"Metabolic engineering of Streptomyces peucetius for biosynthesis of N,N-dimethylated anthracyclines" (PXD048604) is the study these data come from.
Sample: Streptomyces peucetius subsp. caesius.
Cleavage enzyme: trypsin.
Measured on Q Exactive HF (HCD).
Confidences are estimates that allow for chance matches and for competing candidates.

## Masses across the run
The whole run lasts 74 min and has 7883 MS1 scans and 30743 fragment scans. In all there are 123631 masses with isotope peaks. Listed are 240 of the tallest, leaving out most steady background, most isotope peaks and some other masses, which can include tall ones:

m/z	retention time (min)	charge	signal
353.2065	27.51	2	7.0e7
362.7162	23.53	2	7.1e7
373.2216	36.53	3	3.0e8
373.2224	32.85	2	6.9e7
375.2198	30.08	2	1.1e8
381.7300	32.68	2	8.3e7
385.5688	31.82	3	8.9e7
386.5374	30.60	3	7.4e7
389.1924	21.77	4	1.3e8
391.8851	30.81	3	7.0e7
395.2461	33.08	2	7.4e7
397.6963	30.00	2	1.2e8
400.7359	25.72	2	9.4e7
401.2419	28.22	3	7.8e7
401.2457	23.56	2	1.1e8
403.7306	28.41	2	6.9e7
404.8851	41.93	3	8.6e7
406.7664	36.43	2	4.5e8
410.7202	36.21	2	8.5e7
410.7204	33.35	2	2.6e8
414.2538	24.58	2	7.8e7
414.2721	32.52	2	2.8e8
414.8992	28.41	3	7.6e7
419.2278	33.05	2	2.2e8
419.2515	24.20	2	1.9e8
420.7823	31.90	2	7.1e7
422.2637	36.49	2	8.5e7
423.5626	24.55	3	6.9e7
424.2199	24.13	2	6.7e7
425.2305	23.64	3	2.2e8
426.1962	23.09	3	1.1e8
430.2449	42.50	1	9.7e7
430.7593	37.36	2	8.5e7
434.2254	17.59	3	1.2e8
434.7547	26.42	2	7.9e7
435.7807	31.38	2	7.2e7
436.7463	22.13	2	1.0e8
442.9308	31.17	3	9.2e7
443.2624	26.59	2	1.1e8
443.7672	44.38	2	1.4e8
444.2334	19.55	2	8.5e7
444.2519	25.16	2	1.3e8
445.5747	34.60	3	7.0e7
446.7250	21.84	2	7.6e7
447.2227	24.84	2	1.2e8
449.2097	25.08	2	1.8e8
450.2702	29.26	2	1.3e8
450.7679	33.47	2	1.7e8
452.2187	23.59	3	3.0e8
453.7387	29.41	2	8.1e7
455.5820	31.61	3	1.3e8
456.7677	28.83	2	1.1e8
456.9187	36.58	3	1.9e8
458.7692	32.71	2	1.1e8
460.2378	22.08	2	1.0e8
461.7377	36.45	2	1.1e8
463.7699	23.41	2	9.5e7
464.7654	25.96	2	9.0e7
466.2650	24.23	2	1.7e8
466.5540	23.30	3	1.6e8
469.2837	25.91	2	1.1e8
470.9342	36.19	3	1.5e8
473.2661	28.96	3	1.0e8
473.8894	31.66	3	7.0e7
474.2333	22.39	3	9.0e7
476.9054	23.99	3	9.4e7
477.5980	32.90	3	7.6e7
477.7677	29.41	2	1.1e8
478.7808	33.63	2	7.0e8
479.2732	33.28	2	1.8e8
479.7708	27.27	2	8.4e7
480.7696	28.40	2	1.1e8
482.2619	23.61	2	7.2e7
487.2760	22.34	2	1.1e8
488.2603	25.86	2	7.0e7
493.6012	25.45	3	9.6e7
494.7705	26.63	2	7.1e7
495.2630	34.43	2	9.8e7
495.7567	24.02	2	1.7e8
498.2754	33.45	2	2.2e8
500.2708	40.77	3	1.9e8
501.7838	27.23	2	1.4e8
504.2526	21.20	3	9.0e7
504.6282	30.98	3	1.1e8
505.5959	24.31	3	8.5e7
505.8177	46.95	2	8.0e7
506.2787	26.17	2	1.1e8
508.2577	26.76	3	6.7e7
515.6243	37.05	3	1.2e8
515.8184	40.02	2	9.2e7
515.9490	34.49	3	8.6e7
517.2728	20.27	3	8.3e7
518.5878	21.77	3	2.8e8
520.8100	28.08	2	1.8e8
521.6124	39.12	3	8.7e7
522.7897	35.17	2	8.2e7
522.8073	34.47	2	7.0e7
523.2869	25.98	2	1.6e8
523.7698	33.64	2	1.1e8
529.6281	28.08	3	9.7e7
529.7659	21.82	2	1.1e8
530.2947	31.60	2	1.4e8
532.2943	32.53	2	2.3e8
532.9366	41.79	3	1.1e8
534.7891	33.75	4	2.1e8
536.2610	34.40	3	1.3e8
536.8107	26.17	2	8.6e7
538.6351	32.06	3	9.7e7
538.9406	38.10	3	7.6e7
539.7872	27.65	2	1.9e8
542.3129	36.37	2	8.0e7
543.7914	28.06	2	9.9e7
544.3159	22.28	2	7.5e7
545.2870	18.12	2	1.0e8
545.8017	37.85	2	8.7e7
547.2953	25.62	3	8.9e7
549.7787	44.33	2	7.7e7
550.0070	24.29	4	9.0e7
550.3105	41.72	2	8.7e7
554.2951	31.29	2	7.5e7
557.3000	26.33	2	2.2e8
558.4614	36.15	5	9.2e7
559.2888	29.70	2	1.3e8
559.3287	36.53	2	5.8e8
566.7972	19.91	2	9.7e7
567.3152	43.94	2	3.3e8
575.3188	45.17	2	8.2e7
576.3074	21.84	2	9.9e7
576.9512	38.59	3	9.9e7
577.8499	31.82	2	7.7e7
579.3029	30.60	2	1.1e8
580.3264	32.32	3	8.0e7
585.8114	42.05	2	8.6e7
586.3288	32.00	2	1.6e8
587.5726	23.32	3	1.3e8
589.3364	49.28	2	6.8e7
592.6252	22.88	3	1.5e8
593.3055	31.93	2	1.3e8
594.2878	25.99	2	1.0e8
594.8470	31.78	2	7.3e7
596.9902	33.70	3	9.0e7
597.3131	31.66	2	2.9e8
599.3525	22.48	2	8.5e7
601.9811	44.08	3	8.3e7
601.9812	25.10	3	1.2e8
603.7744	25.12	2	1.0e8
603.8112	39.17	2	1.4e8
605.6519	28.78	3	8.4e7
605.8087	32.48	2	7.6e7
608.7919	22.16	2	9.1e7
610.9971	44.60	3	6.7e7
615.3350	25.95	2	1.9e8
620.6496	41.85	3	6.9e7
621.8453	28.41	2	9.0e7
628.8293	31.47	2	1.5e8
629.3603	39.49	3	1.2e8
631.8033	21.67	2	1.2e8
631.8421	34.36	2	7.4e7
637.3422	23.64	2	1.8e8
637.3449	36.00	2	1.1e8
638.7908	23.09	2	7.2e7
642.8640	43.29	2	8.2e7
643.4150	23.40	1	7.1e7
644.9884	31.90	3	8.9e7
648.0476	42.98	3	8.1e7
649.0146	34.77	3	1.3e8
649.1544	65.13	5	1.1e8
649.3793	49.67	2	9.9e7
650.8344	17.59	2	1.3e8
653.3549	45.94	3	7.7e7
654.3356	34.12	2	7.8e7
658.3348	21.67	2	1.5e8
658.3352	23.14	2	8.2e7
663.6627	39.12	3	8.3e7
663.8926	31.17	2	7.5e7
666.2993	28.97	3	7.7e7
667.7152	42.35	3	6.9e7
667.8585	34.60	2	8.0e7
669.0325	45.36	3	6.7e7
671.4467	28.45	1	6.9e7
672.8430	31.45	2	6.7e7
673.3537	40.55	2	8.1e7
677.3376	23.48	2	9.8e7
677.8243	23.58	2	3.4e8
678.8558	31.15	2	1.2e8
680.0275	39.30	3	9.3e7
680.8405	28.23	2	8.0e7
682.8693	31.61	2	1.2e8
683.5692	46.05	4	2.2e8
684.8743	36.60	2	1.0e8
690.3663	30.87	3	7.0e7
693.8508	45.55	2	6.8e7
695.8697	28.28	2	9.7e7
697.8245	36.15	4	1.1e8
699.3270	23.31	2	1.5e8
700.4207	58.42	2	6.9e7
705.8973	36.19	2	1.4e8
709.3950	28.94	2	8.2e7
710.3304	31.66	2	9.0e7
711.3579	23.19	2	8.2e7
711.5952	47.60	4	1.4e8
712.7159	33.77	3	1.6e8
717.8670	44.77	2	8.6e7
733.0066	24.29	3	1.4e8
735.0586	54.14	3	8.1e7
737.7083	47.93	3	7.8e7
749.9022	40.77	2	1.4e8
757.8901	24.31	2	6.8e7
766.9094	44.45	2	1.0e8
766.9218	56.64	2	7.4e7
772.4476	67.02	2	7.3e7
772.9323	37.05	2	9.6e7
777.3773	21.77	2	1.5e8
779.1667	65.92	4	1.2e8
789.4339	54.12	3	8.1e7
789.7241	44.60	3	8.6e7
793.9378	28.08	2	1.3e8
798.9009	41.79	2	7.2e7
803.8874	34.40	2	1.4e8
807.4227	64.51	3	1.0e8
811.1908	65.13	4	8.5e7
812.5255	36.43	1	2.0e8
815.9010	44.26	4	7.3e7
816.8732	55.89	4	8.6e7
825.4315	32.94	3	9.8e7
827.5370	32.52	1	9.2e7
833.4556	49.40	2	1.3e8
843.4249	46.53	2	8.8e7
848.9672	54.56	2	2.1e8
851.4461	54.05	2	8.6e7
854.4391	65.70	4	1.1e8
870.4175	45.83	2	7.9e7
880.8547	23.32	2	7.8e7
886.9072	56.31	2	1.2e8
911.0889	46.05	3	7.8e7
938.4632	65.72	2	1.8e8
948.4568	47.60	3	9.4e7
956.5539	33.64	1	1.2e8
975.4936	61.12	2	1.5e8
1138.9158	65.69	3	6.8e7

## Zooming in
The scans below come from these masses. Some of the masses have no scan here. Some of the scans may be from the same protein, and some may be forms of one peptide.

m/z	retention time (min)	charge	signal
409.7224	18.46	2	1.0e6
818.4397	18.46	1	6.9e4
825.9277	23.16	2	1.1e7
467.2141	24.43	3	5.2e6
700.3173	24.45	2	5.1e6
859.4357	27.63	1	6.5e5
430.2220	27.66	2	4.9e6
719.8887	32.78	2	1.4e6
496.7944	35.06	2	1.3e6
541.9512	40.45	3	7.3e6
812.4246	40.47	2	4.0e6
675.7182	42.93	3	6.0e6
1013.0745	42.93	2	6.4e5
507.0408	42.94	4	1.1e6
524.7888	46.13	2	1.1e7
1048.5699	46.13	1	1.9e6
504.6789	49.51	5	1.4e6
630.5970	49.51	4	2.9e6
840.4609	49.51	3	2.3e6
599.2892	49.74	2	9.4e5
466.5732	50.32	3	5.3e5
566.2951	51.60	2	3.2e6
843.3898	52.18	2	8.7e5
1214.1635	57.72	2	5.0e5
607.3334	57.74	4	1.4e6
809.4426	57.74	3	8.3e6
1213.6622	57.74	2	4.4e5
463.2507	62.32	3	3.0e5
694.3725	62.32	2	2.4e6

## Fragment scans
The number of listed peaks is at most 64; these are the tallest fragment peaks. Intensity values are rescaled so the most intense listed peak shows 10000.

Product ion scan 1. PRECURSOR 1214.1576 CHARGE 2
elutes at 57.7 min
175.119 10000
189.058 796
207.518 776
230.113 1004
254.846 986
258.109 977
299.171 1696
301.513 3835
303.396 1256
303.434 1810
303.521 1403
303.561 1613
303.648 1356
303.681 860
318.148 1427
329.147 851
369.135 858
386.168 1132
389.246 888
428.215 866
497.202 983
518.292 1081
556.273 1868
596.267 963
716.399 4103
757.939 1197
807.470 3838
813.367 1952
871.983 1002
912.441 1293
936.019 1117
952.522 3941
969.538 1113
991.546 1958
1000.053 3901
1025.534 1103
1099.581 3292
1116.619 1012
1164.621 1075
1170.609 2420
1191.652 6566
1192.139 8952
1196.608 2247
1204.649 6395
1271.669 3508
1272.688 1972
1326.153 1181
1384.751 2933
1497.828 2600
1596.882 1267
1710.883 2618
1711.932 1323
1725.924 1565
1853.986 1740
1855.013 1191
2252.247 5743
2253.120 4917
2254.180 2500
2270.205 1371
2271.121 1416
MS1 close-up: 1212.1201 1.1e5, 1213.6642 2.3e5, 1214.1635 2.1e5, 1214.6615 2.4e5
Putative peptide: VAQEQGAEVILTAFPRPTLTER via the M+1 peak
Confidence: 99%
Source protein: Enoyl-[acyl-carrier-protein] reductase [NADH] (fabI, A0ABY6I3I3)
Ions assigned: y1 = 175.119; internal QE-CO = 230.113; internal QE = 258.109; b3 = 299.171; internal AQE = 329.147; internal QEQ = 386.168; b4 = 428.215; y4 = 518.292; b5 = 556.273; b6-NH3 = 596.267; y6 = 716.399; y13²⁺ = 757.939; y14²⁺ = 807.470; b8 = 813.367; y15²⁺ = 871.983; b9 = 912.441; y17²⁺ = 936.019; y8-NH3 = 952.522; y8 = 969.538; y18-NH3²⁺ = 991.546; y18²⁺ = 1000.053; b10 = 1025.534; y9-NH3 = 1099.581; y9 = 1116.619; precursor-H2O²⁺ = 1204.649; y11-NH3 = 1271.669; y12-NH3 = 1384.751; y13-NH3 = 1497.828

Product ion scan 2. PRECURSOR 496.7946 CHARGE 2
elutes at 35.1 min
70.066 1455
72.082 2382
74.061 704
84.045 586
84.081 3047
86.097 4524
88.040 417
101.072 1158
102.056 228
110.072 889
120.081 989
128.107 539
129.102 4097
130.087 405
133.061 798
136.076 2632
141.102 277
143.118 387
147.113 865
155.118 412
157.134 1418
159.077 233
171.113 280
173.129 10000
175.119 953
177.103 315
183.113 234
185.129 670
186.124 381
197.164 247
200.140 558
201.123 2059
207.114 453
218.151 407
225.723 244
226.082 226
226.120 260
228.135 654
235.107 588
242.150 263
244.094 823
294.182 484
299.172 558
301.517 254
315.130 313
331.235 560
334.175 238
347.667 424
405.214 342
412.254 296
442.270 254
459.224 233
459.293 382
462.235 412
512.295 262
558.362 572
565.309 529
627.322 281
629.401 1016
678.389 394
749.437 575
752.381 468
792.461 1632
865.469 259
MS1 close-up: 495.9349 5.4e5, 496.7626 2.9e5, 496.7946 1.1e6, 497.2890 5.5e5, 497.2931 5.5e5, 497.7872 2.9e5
Putative peptide: TVYAVQLAK
Confidence: 99%
Source protein: histidine kinase (OGH68_26225, A0ABY6IC99)
Ions assigned: imm V = 72.082; a1 = 74.061; imm Q-NH3 = 84.045; imm K-NH3 = 84.081; imm L/I = 86.097; imm Q = 101.072; y1-H2O = 129.102; y1-NH3 = 130.087; imm Y = 136.076; internal AV-CO = 143.118; y1 = 147.113; internal LA-CO = 157.134; internal AV = 171.113; a2 = 173.129; b2-H2O = 183.113; internal LA = 185.129; y2-H2O = 200.140; b2 = 201.123; internal YA-CO = 207.114; y2 = 218.151; internal VQ = 228.135; internal YA = 235.107; internal QL = 242.150; internal AVQ = 299.172; y3 = 331.235; internal VYA = 334.175; internal AVQL = 412.254; y4-NH3 = 442.270; y4 = 459.293; internal YAVQ = 462.235; y5 = 558.362; y6 = 629.401; y7 = 792.461

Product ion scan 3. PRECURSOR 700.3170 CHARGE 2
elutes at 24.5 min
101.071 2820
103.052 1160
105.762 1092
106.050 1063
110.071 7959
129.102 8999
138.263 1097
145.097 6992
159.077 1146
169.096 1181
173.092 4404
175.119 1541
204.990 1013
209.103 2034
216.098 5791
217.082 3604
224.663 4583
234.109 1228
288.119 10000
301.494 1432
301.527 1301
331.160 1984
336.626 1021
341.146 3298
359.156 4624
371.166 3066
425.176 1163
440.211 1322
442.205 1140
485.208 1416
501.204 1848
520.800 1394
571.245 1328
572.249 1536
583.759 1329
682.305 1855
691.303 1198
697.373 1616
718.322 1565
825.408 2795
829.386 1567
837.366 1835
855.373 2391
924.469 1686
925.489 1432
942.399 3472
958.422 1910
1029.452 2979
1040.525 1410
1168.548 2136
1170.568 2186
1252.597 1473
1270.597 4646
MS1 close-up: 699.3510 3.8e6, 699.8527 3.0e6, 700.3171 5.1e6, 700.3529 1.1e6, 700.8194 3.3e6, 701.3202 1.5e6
Putative peptide: TADAVSHFEAHQS
Confidence: 99%
Ions assigned: imm Q = 101.071; y1 = 106.050; imm H = 110.071; a2 = 145.097; b2 = 173.092; internal AH = 209.103; y2-H2O = 216.098; y2-NH3 = 217.082; y2 = 234.109; b3 = 288.119; a4 = 331.160; b4-H2O = 341.146; b4 = 359.156; y3 = 371.166; y4-NH3 = 425.176; b5-H2O = 440.211; y4 = 442.205; internal SHFE = 501.204; y5 = 571.245; b11²⁺ = 583.759; b7 = 682.305; precursor-H2O²⁺ = 691.303; y6 = 718.322; b8 = 829.386; y7-H2O = 837.366; y7 = 855.373; y8 = 942.399; b9 = 958.422; b10 = 1029.452

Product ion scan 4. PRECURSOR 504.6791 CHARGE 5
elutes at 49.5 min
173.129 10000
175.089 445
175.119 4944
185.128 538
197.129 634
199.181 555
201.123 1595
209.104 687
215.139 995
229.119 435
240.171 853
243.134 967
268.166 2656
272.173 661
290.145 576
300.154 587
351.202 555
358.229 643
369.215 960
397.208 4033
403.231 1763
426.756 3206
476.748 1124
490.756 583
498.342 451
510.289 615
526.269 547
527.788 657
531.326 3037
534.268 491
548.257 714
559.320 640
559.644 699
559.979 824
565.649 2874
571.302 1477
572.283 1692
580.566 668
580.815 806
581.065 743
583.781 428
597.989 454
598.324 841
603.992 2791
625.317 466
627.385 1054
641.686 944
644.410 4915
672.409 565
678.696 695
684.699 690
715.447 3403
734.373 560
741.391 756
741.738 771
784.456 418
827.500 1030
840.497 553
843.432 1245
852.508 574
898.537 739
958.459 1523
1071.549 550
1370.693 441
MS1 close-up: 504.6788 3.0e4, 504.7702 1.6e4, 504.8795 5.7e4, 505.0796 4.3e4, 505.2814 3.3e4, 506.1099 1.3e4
Putative peptide: SLPGLEID(me)GNRVISSDHALKLDR
Confidence: 40%
Could also be: SLPGLE(me)IDGNRVISSDHALKLDR (20%); SLPGLEIDGNR(me)VISSDHALKLDR (15%); other (25%)
Same sequence; the site is what is uncertain.
Ions assigned (top candidate): a2 = 173.129; y1 = 175.119; internal AL = 185.128; b2 = 201.123; internal HA = 209.104; internal LE-CO = 215.139; internal LD = 229.119; internal LE = 243.134; internal LPG = 268.166; y2 = 290.145; internal GLE = 300.154; y6²⁺ = 358.229; internal PGLE = 397.208; y3 = 403.231; y7²⁺ = 426.756; y9²⁺ = 527.788; y4 = 531.326; y10²⁺ = 571.302; y16³⁺ = 603.992; y5-NH3 = 627.385; y17³⁺ = 641.686; y5 = 644.410; y18³⁺ = 684.699; y6 = 715.447; y7 = 852.508

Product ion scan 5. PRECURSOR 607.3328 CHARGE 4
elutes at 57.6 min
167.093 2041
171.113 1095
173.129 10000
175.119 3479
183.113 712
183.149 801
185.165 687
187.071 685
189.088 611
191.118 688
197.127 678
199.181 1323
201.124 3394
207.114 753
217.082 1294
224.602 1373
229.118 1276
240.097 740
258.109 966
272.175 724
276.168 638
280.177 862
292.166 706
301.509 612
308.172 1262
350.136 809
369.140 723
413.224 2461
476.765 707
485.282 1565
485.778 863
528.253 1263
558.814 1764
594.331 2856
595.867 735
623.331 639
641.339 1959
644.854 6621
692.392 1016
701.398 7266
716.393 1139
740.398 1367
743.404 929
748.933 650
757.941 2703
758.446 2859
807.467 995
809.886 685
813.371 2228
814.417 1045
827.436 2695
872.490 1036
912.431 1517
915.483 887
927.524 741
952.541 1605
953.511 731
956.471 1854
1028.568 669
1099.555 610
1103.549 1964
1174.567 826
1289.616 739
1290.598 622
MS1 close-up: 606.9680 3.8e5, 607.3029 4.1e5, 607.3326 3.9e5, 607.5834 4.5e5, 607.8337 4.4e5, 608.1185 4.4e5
Putative peptide: VAQEQGAEVILTAFPRPTLTER
Confidence: 99%
Source protein: Enoyl-[acyl-carrier-protein] reductase [NADH] (fabI, A0ABY6I3I3)
Ions assigned: b2 = 171.113; y1 = 175.119; internal GAE-H2O = 240.097; internal GAE = 258.109; y8-NH3²⁺ = 476.765; y8²⁺ = 485.282; y9²⁺ = 558.814; y10²⁺ = 594.331; y11²⁺ = 644.854; y12-H2O²⁺ = 692.392; y12²⁺ = 701.398; y6 = 716.393; y13-H2O²⁺ = 748.933; y13²⁺ = 757.941; y13²⁺ iso1 = 758.446; y14²⁺ = 807.467; b8 = 813.371; y7 = 872.490; b9 = 912.431; y17-NH3²⁺ = 927.524

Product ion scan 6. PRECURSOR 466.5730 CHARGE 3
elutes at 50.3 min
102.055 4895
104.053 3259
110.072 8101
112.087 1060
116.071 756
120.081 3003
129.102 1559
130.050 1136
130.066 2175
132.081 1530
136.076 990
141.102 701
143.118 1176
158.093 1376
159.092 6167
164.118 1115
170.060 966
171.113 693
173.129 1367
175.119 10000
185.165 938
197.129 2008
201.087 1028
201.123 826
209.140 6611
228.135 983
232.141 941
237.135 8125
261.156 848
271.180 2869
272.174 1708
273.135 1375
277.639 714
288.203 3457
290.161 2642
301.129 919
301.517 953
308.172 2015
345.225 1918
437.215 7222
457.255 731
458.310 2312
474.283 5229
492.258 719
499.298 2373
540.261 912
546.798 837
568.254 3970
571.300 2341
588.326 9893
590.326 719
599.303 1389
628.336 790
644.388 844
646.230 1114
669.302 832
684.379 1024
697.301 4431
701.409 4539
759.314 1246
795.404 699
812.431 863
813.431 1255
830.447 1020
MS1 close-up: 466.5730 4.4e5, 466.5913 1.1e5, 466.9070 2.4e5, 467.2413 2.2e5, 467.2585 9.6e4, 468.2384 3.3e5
Putative peptide: HVAEMELNWLR
Confidence: 99%
Ions assigned: imm E = 102.055; imm M = 104.053; imm H = 110.072; imm R-NH3 = 112.087; internal VA-CO = 143.118; y1-NH3 = 158.093; imm W = 159.092; internal VA = 171.113; y1 = 175.119; internal AE = 201.087; a2 = 209.140; internal LN = 228.135; b2 = 237.135; y2-NH3 = 271.180; internal NW-CO = 273.135; y2 = 288.203; b3-H2O = 290.161; internal NW = 301.129; b3 = 308.172; b4 = 437.215; y3-NH3 = 457.255; y3 = 474.283; a5 = 540.261; b5 = 568.254; y4-NH3 = 571.300; y4 = 588.326; a6 = 669.302; y5-NH3 = 684.379; b6 = 697.301; y5 = 701.409; y6-NH3 = 813.431; y6 = 830.447

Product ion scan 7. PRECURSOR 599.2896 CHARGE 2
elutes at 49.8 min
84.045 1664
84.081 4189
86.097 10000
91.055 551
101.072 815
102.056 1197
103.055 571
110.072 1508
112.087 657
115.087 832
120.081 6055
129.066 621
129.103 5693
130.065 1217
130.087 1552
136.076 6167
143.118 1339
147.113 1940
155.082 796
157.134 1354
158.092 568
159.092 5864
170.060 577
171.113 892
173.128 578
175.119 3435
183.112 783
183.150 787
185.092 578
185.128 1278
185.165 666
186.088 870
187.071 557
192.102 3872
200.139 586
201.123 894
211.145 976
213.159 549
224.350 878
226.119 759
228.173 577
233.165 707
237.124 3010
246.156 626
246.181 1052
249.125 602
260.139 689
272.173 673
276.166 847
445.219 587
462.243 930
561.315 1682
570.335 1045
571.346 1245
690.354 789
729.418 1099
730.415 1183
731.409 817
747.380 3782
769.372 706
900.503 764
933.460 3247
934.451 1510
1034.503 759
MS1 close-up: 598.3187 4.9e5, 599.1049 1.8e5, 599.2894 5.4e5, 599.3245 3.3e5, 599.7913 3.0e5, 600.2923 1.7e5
Putative peptide: YTWGEVWTR
Confidence: 99%
Ions assigned: imm E-H2O = 84.045; imm E = 102.056; imm R-NH3 = 112.087; imm Y = 136.076; y1-NH3 = 158.092; imm W = 159.092; y1 = 175.119; a2 = 237.124; y2 = 276.166; y3-NH3 = 445.219; y3 = 462.243; y4 = 561.315; y5 = 690.354; y6 = 747.380; y7 = 933.460; y8 = 1034.503

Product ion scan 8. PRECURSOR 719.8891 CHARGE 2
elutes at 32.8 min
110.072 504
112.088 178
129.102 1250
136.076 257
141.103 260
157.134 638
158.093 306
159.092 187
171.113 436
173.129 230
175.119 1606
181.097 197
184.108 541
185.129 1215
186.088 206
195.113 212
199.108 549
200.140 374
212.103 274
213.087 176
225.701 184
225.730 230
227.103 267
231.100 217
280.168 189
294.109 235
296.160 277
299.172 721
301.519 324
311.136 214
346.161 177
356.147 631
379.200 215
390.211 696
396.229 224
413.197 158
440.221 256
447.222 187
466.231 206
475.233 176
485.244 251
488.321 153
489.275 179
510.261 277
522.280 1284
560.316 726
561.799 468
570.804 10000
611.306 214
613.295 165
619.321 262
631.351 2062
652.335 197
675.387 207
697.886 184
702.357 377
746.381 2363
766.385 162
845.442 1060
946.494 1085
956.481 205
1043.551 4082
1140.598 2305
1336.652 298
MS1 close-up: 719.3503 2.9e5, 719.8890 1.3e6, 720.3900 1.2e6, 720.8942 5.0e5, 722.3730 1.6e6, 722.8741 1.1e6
Putative peptide: LANPPTVDAAVSQR
Confidence: 99%
Source protein: histidine kinase (OGH68_26225, A0ABY6IC99)
Ions assigned: imm R-NH3 = 112.088; a2 = 157.134; y1-NH3 = 158.093; internal AV = 171.113; y1 = 175.119; internal PT-H2O = 181.097; internal NP-CO = 184.108; b2 = 185.129; internal AN = 186.088; internal PP = 195.113; internal PT = 199.108; internal NP = 212.103; internal PPT = 296.160; b3 = 299.172; b4-NH3 = 379.200; y3 = 390.211; b4 = 396.229; y4 = 489.275; y10²⁺ = 522.280; y5 = 560.316; y11-H2O²⁺ = 561.799; y11²⁺ = 570.804; y12-NH3²⁺ = 619.321; y6 = 631.351; b7-H2O = 675.387; y7 = 746.381; y8 = 845.442; y9 = 946.494; y10 = 1043.551; y11 = 1140.598

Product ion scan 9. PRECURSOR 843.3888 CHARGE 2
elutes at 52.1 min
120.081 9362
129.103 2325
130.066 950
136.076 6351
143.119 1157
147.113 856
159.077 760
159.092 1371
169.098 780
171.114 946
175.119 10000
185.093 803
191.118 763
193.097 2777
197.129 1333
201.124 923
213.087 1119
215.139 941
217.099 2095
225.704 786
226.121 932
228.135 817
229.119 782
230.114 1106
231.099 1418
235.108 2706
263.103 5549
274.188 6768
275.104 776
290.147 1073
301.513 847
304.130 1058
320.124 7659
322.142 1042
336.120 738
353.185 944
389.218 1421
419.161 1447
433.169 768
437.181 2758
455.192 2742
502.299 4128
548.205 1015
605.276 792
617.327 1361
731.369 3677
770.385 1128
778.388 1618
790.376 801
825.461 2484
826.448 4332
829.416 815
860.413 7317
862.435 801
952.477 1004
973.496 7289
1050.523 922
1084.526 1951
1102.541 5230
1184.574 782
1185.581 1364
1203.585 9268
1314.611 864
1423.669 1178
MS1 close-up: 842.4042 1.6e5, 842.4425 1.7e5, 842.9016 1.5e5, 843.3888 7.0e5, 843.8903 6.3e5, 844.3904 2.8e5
Putative peptide: FDGYTEIENDLVDR
Confidence: 99%
Source protein: histidine kinase (OGH68_26225, A0ABY6IC99)
Ions assigned: imm F = 120.081; imm Y = 136.076; y1 = 175.119; internal DL-CO = 201.124; internal TE-H2O = 213.087; internal DL = 229.119; internal TE = 231.099; a2 = 235.108; b2 = 263.103; y2 = 290.147; internal GYT-H2O = 304.130; b3 = 320.124; internal GYT = 322.142; internal DGY = 336.120; y3 = 389.218; y4 = 502.299; y5 = 617.327; y6 = 731.369; y7 = 860.413; y8 = 973.496; y9-H2O = 1084.526; y9 = 1102.541; y10-H2O = 1185.581; y10 = 1203.585; y12 = 1423.669

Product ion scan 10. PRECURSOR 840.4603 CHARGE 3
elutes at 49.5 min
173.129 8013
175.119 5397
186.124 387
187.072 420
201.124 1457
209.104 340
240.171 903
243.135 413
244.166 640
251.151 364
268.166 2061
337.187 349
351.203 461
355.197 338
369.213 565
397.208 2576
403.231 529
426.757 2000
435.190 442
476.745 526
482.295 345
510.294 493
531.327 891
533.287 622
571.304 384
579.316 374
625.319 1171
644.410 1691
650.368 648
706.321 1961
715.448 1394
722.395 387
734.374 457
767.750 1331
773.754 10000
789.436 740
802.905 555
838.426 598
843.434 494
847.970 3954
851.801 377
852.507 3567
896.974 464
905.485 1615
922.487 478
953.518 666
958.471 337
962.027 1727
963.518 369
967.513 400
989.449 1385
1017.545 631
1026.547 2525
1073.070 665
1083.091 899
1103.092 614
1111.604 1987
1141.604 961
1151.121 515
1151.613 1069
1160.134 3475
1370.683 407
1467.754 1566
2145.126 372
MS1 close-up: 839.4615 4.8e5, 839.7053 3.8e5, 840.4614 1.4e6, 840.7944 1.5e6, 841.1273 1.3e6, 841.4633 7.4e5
Putative peptide: SLPGLEIDGNR(me)VISSDHALKLDR
Confidence: 80%
Could also be: other (20%)
Ions assigned: a2 = 173.129; y1 = 175.119; b2 = 201.124; internal HA = 209.104; internal LE = 243.135; internal LPG = 268.166; b4-H2O = 337.187; b4 = 355.197; internal PGLE = 397.208; y3 = 403.231; y7²⁺ = 426.757; internal PGLEI = 510.294; y4 = 531.327; y10²⁺ = 571.304; b6-H2O = 579.316; internal PGLEID = 625.319; y5 = 644.410; y6 = 715.448; y21³⁺ = 773.754; y15²⁺ = 847.970; y7 = 852.507; y16-NH3²⁺ = 896.974; y16²⁺ = 905.485; y17-NH3²⁺ = 953.518; y17²⁺ = 962.027; y18-H2O²⁺ = 1017.545; y18²⁺ = 1026.547; y19²⁺ = 1083.091; y20-NH3²⁺ = 1103.092; y20²⁺ = 1111.604; y10 = 1141.604; y21-H2O²⁺ = 1151.121; y21-NH3²⁺ = 1151.613; y21²⁺ = 1160.134

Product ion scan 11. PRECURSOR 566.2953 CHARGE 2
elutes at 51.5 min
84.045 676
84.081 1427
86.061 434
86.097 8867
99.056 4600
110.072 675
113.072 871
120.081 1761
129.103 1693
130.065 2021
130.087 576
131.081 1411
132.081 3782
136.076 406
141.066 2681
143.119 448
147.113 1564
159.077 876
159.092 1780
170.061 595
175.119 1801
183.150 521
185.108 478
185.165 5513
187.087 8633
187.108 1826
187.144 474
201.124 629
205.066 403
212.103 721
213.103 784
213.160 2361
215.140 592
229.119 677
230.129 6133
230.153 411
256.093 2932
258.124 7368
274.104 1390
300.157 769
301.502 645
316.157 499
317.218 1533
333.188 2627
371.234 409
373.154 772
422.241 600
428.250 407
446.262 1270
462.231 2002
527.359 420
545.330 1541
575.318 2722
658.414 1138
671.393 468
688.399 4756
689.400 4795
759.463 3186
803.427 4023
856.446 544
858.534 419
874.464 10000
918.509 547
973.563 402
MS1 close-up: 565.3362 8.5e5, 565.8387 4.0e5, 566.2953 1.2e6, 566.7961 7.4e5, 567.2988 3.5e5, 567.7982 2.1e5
Putative peptide: AWADLLEGTR
Confidence: 99%
Ions assigned: imm E-H2O = 84.045; imm L/I = 86.097; internal GT-CO = 131.081; internal GT-H2O = 141.066; internal GT = 159.077; imm W = 159.092; y1 = 175.119; internal DL-CO = 201.124; internal DL = 229.119; a2 = 230.129; b2 = 258.124; internal ADL = 300.157; y3 = 333.188; y4 = 462.231; y5 = 575.318; y6 = 688.399; y7 = 803.427; y8-H2O = 856.446; y8 = 874.464

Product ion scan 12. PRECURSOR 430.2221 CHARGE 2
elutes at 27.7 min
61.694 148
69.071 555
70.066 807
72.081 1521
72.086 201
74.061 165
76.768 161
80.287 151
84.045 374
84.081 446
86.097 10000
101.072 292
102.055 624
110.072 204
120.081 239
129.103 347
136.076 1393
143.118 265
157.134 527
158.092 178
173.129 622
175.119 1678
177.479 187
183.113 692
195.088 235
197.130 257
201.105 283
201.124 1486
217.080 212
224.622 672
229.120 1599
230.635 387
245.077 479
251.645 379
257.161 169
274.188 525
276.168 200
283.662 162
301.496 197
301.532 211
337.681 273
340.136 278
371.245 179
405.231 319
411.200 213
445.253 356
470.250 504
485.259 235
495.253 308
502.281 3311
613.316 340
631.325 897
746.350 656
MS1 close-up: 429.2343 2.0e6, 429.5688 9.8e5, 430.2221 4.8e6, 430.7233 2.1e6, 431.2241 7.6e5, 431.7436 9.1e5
Putative peptide: IDEPMVR
Confidence: 99%
Ions assigned: imm P = 70.066; imm V = 72.081; imm E-H2O = 84.045; imm L/I = 86.097; imm E = 102.055; y1-NH3 = 158.092; y1 = 175.119; a2 = 201.124; b2 = 229.120; internal DE = 245.077; y4²⁺ = 251.645; y2-NH3 = 257.161; y2 = 274.188; y3 = 405.231; y4-NH3 = 485.259; y4 = 502.281; y5-H2O = 613.316; y5 = 631.325; y6 = 746.350

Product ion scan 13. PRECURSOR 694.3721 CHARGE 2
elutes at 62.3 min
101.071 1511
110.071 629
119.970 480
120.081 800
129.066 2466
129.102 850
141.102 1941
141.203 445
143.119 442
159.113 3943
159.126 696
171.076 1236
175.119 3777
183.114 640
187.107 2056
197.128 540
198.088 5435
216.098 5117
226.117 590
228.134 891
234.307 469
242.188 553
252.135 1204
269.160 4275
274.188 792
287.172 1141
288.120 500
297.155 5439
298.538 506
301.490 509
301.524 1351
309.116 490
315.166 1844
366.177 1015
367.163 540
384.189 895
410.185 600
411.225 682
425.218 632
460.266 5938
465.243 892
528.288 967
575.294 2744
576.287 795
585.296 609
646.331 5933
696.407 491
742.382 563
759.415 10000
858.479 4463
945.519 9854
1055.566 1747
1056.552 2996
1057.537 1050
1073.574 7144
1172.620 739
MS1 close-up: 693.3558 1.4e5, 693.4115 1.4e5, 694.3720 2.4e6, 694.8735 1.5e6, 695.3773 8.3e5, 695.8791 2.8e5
Putative peptide: GASVQSVLADWVR
Confidence: 99%
Source protein: Transcription antitermination protein NusB (nusB, A0ABY6I481)
Ions assigned: a2 = 101.071; b2 = 129.066; internal SV-CO = 159.113; y1 = 175.119; internal SV = 187.107; b3-H2O = 198.088; b3 = 216.098; internal VQ = 228.134; y2 = 274.188; a4 = 287.172; b4-H2O = 297.155; b4 = 315.166; b5-H2O = 425.218; y3 = 460.266; y9-H2O²⁺ = 528.288; y4 = 575.294; y5 = 646.331; y6-NH3 = 742.382; y6 = 759.415; y7 = 858.479; y8 = 945.519; y9-H2O = 1055.566; y9-NH3 = 1056.552; y9 = 1073.574

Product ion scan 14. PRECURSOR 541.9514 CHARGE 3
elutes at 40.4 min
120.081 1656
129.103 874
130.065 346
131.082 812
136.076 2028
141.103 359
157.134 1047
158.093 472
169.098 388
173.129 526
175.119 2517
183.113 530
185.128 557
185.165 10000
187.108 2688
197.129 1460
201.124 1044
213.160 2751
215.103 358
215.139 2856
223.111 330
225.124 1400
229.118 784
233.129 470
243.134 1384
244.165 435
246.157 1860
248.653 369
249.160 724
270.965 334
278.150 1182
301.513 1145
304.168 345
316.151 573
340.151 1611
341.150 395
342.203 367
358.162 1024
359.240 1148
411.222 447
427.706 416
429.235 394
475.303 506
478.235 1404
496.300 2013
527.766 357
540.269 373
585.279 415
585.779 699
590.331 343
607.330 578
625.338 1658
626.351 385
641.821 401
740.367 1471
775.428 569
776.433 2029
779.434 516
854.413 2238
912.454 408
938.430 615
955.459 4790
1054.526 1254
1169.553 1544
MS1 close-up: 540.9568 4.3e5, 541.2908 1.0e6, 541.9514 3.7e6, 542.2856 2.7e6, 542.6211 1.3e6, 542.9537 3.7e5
Putative peptide: VIELDVTNDEHLAR
Confidence: 99%
Source protein: Enoyl-[acyl-carrier-protein] reductase [NADH] (fabI, A0ABY6I3I3)
Ions assigned: internal LA-CO = 157.134; y1-NH3 = 158.093; internal VT-CO = 173.129; y1 = 175.119; internal VT-H2O = 183.113; internal LA = 185.128; a2 = 185.165; internal DV-CO = 187.108; internal VT = 201.124; b2 = 213.160; internal DV = 215.103; internal IE-CO = 215.139; internal IE-H2O = 225.124; internal LD = 229.118; internal IE = 243.134; y2 = 246.157; y4²⁺ = 248.653; y5-H2O²⁺ = 304.168; internal DVT = 316.151; internal ELD-H2O = 340.151; b3 = 342.203; internal ELD = 358.162; y3 = 359.240; y7²⁺ = 427.706; internal LDVT = 429.235; y8²⁺ = 478.235; y4 = 496.300; y9²⁺ = 527.766; y10²⁺ = 585.279; y5-H2O = 607.330; y5 = 625.338; y11²⁺ = 641.821; y6 = 740.367; y7 = 854.413; y8-NH3 = 938.430; y8 = 955.459; y9 = 1054.526; y10 = 1169.553

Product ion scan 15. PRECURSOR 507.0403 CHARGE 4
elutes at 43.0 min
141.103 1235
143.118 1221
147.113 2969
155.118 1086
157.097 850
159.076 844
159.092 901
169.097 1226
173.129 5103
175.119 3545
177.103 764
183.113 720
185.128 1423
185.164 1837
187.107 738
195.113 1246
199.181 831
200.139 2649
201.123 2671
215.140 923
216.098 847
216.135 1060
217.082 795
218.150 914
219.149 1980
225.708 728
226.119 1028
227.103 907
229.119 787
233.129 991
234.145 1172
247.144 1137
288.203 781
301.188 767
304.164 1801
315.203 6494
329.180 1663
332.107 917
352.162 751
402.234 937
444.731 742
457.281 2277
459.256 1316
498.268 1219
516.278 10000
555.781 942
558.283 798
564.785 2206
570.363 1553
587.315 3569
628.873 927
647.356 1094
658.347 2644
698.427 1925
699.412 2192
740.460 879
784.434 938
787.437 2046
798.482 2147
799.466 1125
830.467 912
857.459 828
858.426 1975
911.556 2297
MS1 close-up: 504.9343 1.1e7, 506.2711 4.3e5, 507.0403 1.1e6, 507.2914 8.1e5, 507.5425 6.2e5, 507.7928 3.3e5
Putative peptide: KSQLIEVIKEAQAAGGSPAK
Confidence: 99%
Ions assigned: internal PA-CO = 141.103; y1 = 147.113; internal PA = 169.097; y2-H2O = 200.139; y2-NH3 = 201.123; internal SQ = 216.098; b2 = 216.135; y2 = 218.150; internal EV = 229.119; y3 = 315.203; internal SQL = 329.180; y4 = 402.234; b4 = 457.281; y5 = 459.256; y6-H2O = 498.268; y6 = 516.278; b5 = 570.363; y7 = 587.315; y8 = 658.347; b6 = 699.412; b7 = 798.482; y10 = 857.459; b8 = 911.556

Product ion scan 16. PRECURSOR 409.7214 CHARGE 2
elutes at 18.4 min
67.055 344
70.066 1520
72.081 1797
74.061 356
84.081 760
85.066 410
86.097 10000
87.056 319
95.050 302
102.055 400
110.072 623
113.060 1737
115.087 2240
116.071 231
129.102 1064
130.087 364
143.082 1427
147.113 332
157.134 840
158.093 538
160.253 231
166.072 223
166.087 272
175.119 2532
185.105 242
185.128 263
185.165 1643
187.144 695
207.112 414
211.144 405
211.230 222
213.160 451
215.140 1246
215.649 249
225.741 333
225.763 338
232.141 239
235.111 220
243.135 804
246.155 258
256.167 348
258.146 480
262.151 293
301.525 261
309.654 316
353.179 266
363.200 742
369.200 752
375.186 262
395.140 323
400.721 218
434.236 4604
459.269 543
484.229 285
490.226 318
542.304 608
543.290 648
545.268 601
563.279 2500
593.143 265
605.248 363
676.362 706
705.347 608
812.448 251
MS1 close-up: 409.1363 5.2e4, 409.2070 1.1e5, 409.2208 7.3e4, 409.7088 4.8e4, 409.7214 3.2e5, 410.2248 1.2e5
Putative peptide: AALEATSR
Confidence: 99%
Source protein: Enoyl-[acyl-carrier-protein] reductase [NADH] (fabI, A0ABY6I3I3)
Ions assigned: imm T = 74.061; imm L/I = 86.097; imm E = 102.055; a2 = 115.087; b2 = 143.082; internal AL-CO = 157.134; y1-NH3 = 158.093; y1 = 175.119; internal AL = 185.128; internal LE-CO = 215.140; internal LE = 243.135; b3 = 256.167; y2 = 262.151; y3 = 363.200; precursor-H2O²⁺ = 400.721; y4 = 434.236; y5-H2O = 545.268; y5 = 563.279; y6 = 676.362

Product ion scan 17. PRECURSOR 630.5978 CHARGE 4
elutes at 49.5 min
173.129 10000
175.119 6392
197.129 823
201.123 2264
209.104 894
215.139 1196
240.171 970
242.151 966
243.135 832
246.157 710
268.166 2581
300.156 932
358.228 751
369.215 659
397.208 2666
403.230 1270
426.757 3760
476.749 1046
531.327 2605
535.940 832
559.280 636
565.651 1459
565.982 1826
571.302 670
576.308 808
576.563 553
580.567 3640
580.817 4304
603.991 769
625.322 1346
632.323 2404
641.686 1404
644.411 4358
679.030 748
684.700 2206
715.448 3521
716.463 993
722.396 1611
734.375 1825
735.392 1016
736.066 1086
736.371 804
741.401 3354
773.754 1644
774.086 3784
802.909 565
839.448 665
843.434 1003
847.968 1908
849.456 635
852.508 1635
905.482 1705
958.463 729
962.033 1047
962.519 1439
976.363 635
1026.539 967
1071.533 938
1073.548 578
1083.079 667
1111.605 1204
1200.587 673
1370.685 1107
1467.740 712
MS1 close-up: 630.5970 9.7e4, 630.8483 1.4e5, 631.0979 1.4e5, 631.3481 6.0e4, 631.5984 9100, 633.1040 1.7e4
Putative peptide: SLPGLEIDGNR(me)VISSDHALKLDR
Confidence: 60%
Could also be: SLPGLEID(me)GNRVISSDHALKLDR (15%); SLPGLEIDGNRVISSD(me)HALKLDR (10%); other (15%)
Same sequence; the site is what is uncertain.
Ions assigned (top candidate): a2 = 173.129; y1 = 175.119; b2 = 201.123; internal HA = 209.104; internal LE-CO = 215.139; internal LE = 243.135; internal LPG = 268.166; internal GLE = 300.156; y6²⁺ = 358.228; internal PGLE = 397.208; y3 = 403.230; y7²⁺ = 426.757; y4 = 531.327; y15³⁺ = 565.651; y15³⁺ iso1 = 565.982; y10²⁺ = 571.302; y21⁴⁺ = 580.567; y21⁴⁺ iso1 = 580.817; y16³⁺ = 603.991; internal PGLEID = 625.322; y17³⁺ = 641.686; y5 = 644.411; y18³⁺ = 684.700; y6 = 715.448; y19³⁺ = 722.396; y20³⁺ = 741.401; y21³⁺ = 773.754; y21³⁺ iso1 = 774.086; y15-NH3²⁺ = 839.448; y15²⁺ = 847.968; y7 = 852.508; y16²⁺ = 905.482; y17²⁺ = 962.033; y18²⁺ = 1026.539; y19²⁺ = 1083.079; y20²⁺ = 1111.605

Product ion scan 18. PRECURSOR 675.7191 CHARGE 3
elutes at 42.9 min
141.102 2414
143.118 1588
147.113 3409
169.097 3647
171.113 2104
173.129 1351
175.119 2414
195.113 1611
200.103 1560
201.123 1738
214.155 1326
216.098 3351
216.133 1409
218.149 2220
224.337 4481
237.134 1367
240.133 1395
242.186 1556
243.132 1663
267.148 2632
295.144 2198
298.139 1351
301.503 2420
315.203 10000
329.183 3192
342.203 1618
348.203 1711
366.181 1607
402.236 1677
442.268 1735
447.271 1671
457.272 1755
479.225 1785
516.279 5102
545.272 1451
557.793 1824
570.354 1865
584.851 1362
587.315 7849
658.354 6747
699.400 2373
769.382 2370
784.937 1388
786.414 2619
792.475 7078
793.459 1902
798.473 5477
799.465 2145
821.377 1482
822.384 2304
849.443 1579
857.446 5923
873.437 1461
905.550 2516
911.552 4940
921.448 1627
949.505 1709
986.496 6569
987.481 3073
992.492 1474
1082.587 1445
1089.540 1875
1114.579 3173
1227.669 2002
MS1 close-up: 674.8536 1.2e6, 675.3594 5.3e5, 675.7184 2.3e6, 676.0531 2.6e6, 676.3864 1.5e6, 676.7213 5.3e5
Same neutral mass as scan 15, in a different charge state and at about the same time. Shared peaks include that scan's y1, y2, y3, y4, y6, y7, y8 and y10.
Putative peptide: KSQLIEVIKEAQAAGGSPAK
Confidence: 99%
Ions assigned: internal PA-CO = 141.102; y1 = 147.113; internal PA = 169.097; internal AQ = 200.103; y2-NH3 = 201.123; internal SQ = 216.098; b2 = 216.133; y2 = 218.149; internal IK = 242.186; internal IE = 243.132; y3 = 315.203; internal SQL = 329.183; internal IEV = 342.203; y4 = 402.236; internal SQLI = 442.268; b8-H2O²⁺ = 447.271; b4 = 457.272; y6 = 516.279; y12²⁺ = 557.793; b5 = 570.354; b10²⁺ = 584.851; y7 = 587.315; y8 = 658.354; b6 = 699.400; y9-NH3 = 769.382; y16²⁺ = 784.937; y9 = 786.414; b7 = 798.473; y10 = 857.446; b8 = 911.552; y11 = 986.496; y12 = 1114.579; y13 = 1227.669

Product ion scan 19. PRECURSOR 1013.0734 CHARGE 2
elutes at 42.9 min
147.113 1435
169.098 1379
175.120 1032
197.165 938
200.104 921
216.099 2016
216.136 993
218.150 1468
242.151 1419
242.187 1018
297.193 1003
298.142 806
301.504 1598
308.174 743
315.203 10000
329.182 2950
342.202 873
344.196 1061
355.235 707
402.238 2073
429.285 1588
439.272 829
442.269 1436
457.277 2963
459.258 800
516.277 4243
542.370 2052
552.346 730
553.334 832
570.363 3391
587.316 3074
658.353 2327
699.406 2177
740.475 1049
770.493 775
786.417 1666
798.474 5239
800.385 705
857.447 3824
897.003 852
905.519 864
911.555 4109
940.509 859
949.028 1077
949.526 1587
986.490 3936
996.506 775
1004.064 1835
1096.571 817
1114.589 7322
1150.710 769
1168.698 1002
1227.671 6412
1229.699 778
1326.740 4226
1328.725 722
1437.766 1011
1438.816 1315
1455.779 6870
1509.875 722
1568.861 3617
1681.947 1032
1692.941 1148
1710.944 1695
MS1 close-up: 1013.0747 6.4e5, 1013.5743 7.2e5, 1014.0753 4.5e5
The same neutral mass as scan 15, at another charge and at about the same time. Shared peaks include that scan's y2, y3, y4, y5, y6, y7, y8 and y10.
Putative peptide: KSQLIEVIKEAQAAGGSPAK
Confidence: 99%
Ions assigned: y1 = 147.113; internal PA = 169.098; internal AQ = 200.104; internal SQ = 216.099; b2 = 216.136; y2 = 218.150; internal QL = 242.151; internal IK = 242.187; y3-H2O = 297.193; y3 = 315.203; internal SQL = 329.182; internal IEV = 342.202; b3 = 344.196; internal QLI = 355.235; y4 = 402.238; a4 = 429.285; b4-H2O = 439.272; internal SQLI = 442.269; b4 = 457.277; y5 = 459.258; y6 = 516.277; a5 = 542.370; b5-H2O = 552.346; b5-NH3 = 553.334; b5 = 570.363; y7 = 587.316; y8 = 658.353; b6 = 699.406; y9 = 786.417; b7 = 798.474; y10 = 857.447; y18-NH3²⁺ = 897.003; y18²⁺ = 905.519; b8 = 911.555; y19-NH3²⁺ = 940.509; y19²⁺ = 949.028; y19²⁺ iso1 = 949.526; y11 = 986.490; precursor-H2O²⁺ = 1004.064; y12-H2O = 1096.571; y12 = 1114.589; b10 = 1168.698; y13 = 1227.671; y14 = 1326.740; y15-H2O = 1437.766; b13 = 1438.816; y15 = 1455.779; b14 = 1509.875; y16 = 1568.861; y17 = 1681.947; b17-H2O = 1692.941; b17 = 1710.944

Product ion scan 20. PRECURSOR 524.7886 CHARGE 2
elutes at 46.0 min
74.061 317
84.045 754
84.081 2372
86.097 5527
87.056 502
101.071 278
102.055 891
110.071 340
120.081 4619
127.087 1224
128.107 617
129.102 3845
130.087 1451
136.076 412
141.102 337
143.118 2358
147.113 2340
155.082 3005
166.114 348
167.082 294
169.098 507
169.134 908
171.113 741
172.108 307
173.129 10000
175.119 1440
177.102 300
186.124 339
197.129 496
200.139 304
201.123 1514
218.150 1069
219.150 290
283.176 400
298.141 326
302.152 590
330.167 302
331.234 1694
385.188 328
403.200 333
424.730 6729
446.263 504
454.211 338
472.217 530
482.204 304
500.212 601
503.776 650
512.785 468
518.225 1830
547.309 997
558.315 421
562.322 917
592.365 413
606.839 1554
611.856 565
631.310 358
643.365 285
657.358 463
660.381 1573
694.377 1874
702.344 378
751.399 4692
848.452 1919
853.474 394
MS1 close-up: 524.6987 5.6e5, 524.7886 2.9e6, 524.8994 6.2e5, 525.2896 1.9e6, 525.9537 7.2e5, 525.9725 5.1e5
Putative peptide: SIPGFTDLAK
Confidence: 99%
Source protein: Enoyl-[acyl-carrier-protein] reductase [NADH] (fabI, A0ABY6I3I3)
Ions assigned: imm T = 74.061; imm K-NH3 = 84.081; imm L/I = 86.097; imm F = 120.081; internal PG-CO = 127.087; y1-H2O = 129.102; y1-NH3 = 130.087; y1 = 147.113; internal PG = 155.082; a2 = 173.129; y2-H2O = 200.139; b2 = 201.123; y2 = 218.150; internal PGF = 302.152; internal TDL = 330.167; y3 = 331.234; internal PGFT = 403.200; y8²⁺ = 424.730; y4 = 446.263; internal PGFTD = 518.225; y5 = 547.309; internal PGFTDL = 631.310; y6 = 694.377; y7 = 751.399; y8 = 848.452

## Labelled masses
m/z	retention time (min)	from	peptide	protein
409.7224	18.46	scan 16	AALEATSR	fabI
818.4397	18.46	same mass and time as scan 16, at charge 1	AALEATSR	fabI
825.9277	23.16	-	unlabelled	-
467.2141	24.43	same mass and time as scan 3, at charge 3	TADAVSHFEAHQS	-
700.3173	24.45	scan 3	TADAVSHFEAHQS	-
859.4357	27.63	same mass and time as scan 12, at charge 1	IDEPMVR	-
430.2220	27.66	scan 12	IDEPMVR	-
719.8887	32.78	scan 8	LANPPTVDAAVSQR	histidine kinase (A0ABY6IC99)
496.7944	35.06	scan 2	TVYAVQLAK	histidine kinase (A0ABY6IC99)
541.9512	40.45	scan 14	VIELDVTNDEHLAR	fabI
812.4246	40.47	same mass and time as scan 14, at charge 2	VIELDVTNDEHLAR	fabI
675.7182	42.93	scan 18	KSQLIEVIKEAQAAGGSPAK	-
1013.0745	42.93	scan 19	KSQLIEVIKEAQAAGGSPAK	-
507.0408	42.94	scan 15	KSQLIEVIKEAQAAGGSPAK	-
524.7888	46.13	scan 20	SIPGFTDLAK	fabI
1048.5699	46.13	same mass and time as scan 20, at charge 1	SIPGFTDLAK	fabI
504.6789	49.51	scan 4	SLPGLEID(me)GNRVISSDHALKLDR (only a guess)	-
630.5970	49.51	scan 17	SLPGLEIDGNR(me)VISSDHALKLDR (site uncertain)	-
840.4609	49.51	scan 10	SLPGLEIDGNR(me)VISSDHALKLDR (uncertain)	-
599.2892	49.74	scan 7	YTWGEVWTR	-
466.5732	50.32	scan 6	HVAEMELNWLR	-
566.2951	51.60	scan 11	AWADLLEGTR	-
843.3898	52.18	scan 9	FDGYTEIENDLVDR	histidine kinase (A0ABY6IC99)
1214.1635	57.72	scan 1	VAQEQGAEVILTAFPRPTLTER via the M+1 peak	fabI
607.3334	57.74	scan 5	VAQEQGAEVILTAFPRPTLTER	fabI
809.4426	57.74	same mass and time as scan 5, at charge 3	VAQEQGAEVILTAFPRPTLTER	fabI
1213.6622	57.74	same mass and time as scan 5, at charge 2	VAQEQGAEVILTAFPRPTLTER	fabI
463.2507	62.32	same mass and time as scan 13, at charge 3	GASVQSVLADWVR	nusB
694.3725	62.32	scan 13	GASVQSVLADWVR	nusB

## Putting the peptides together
- Scans 1, 5, 14, 16 and 20: 4 peptides of Enoyl-[acyl-carrier-protein] reductase [NADH] (fabI, A0ABY6I3I3). These scans cover residues 28-49, 60-73, 162-169 and 197-206 of its 255 residues.
- Scans 2, 8 and 9: 3 peptides of histidine kinase (OGH68_26225, A0ABY6IC99). These scans cover residues 229-237, 359-372 and 654-667 of its 1093 residues.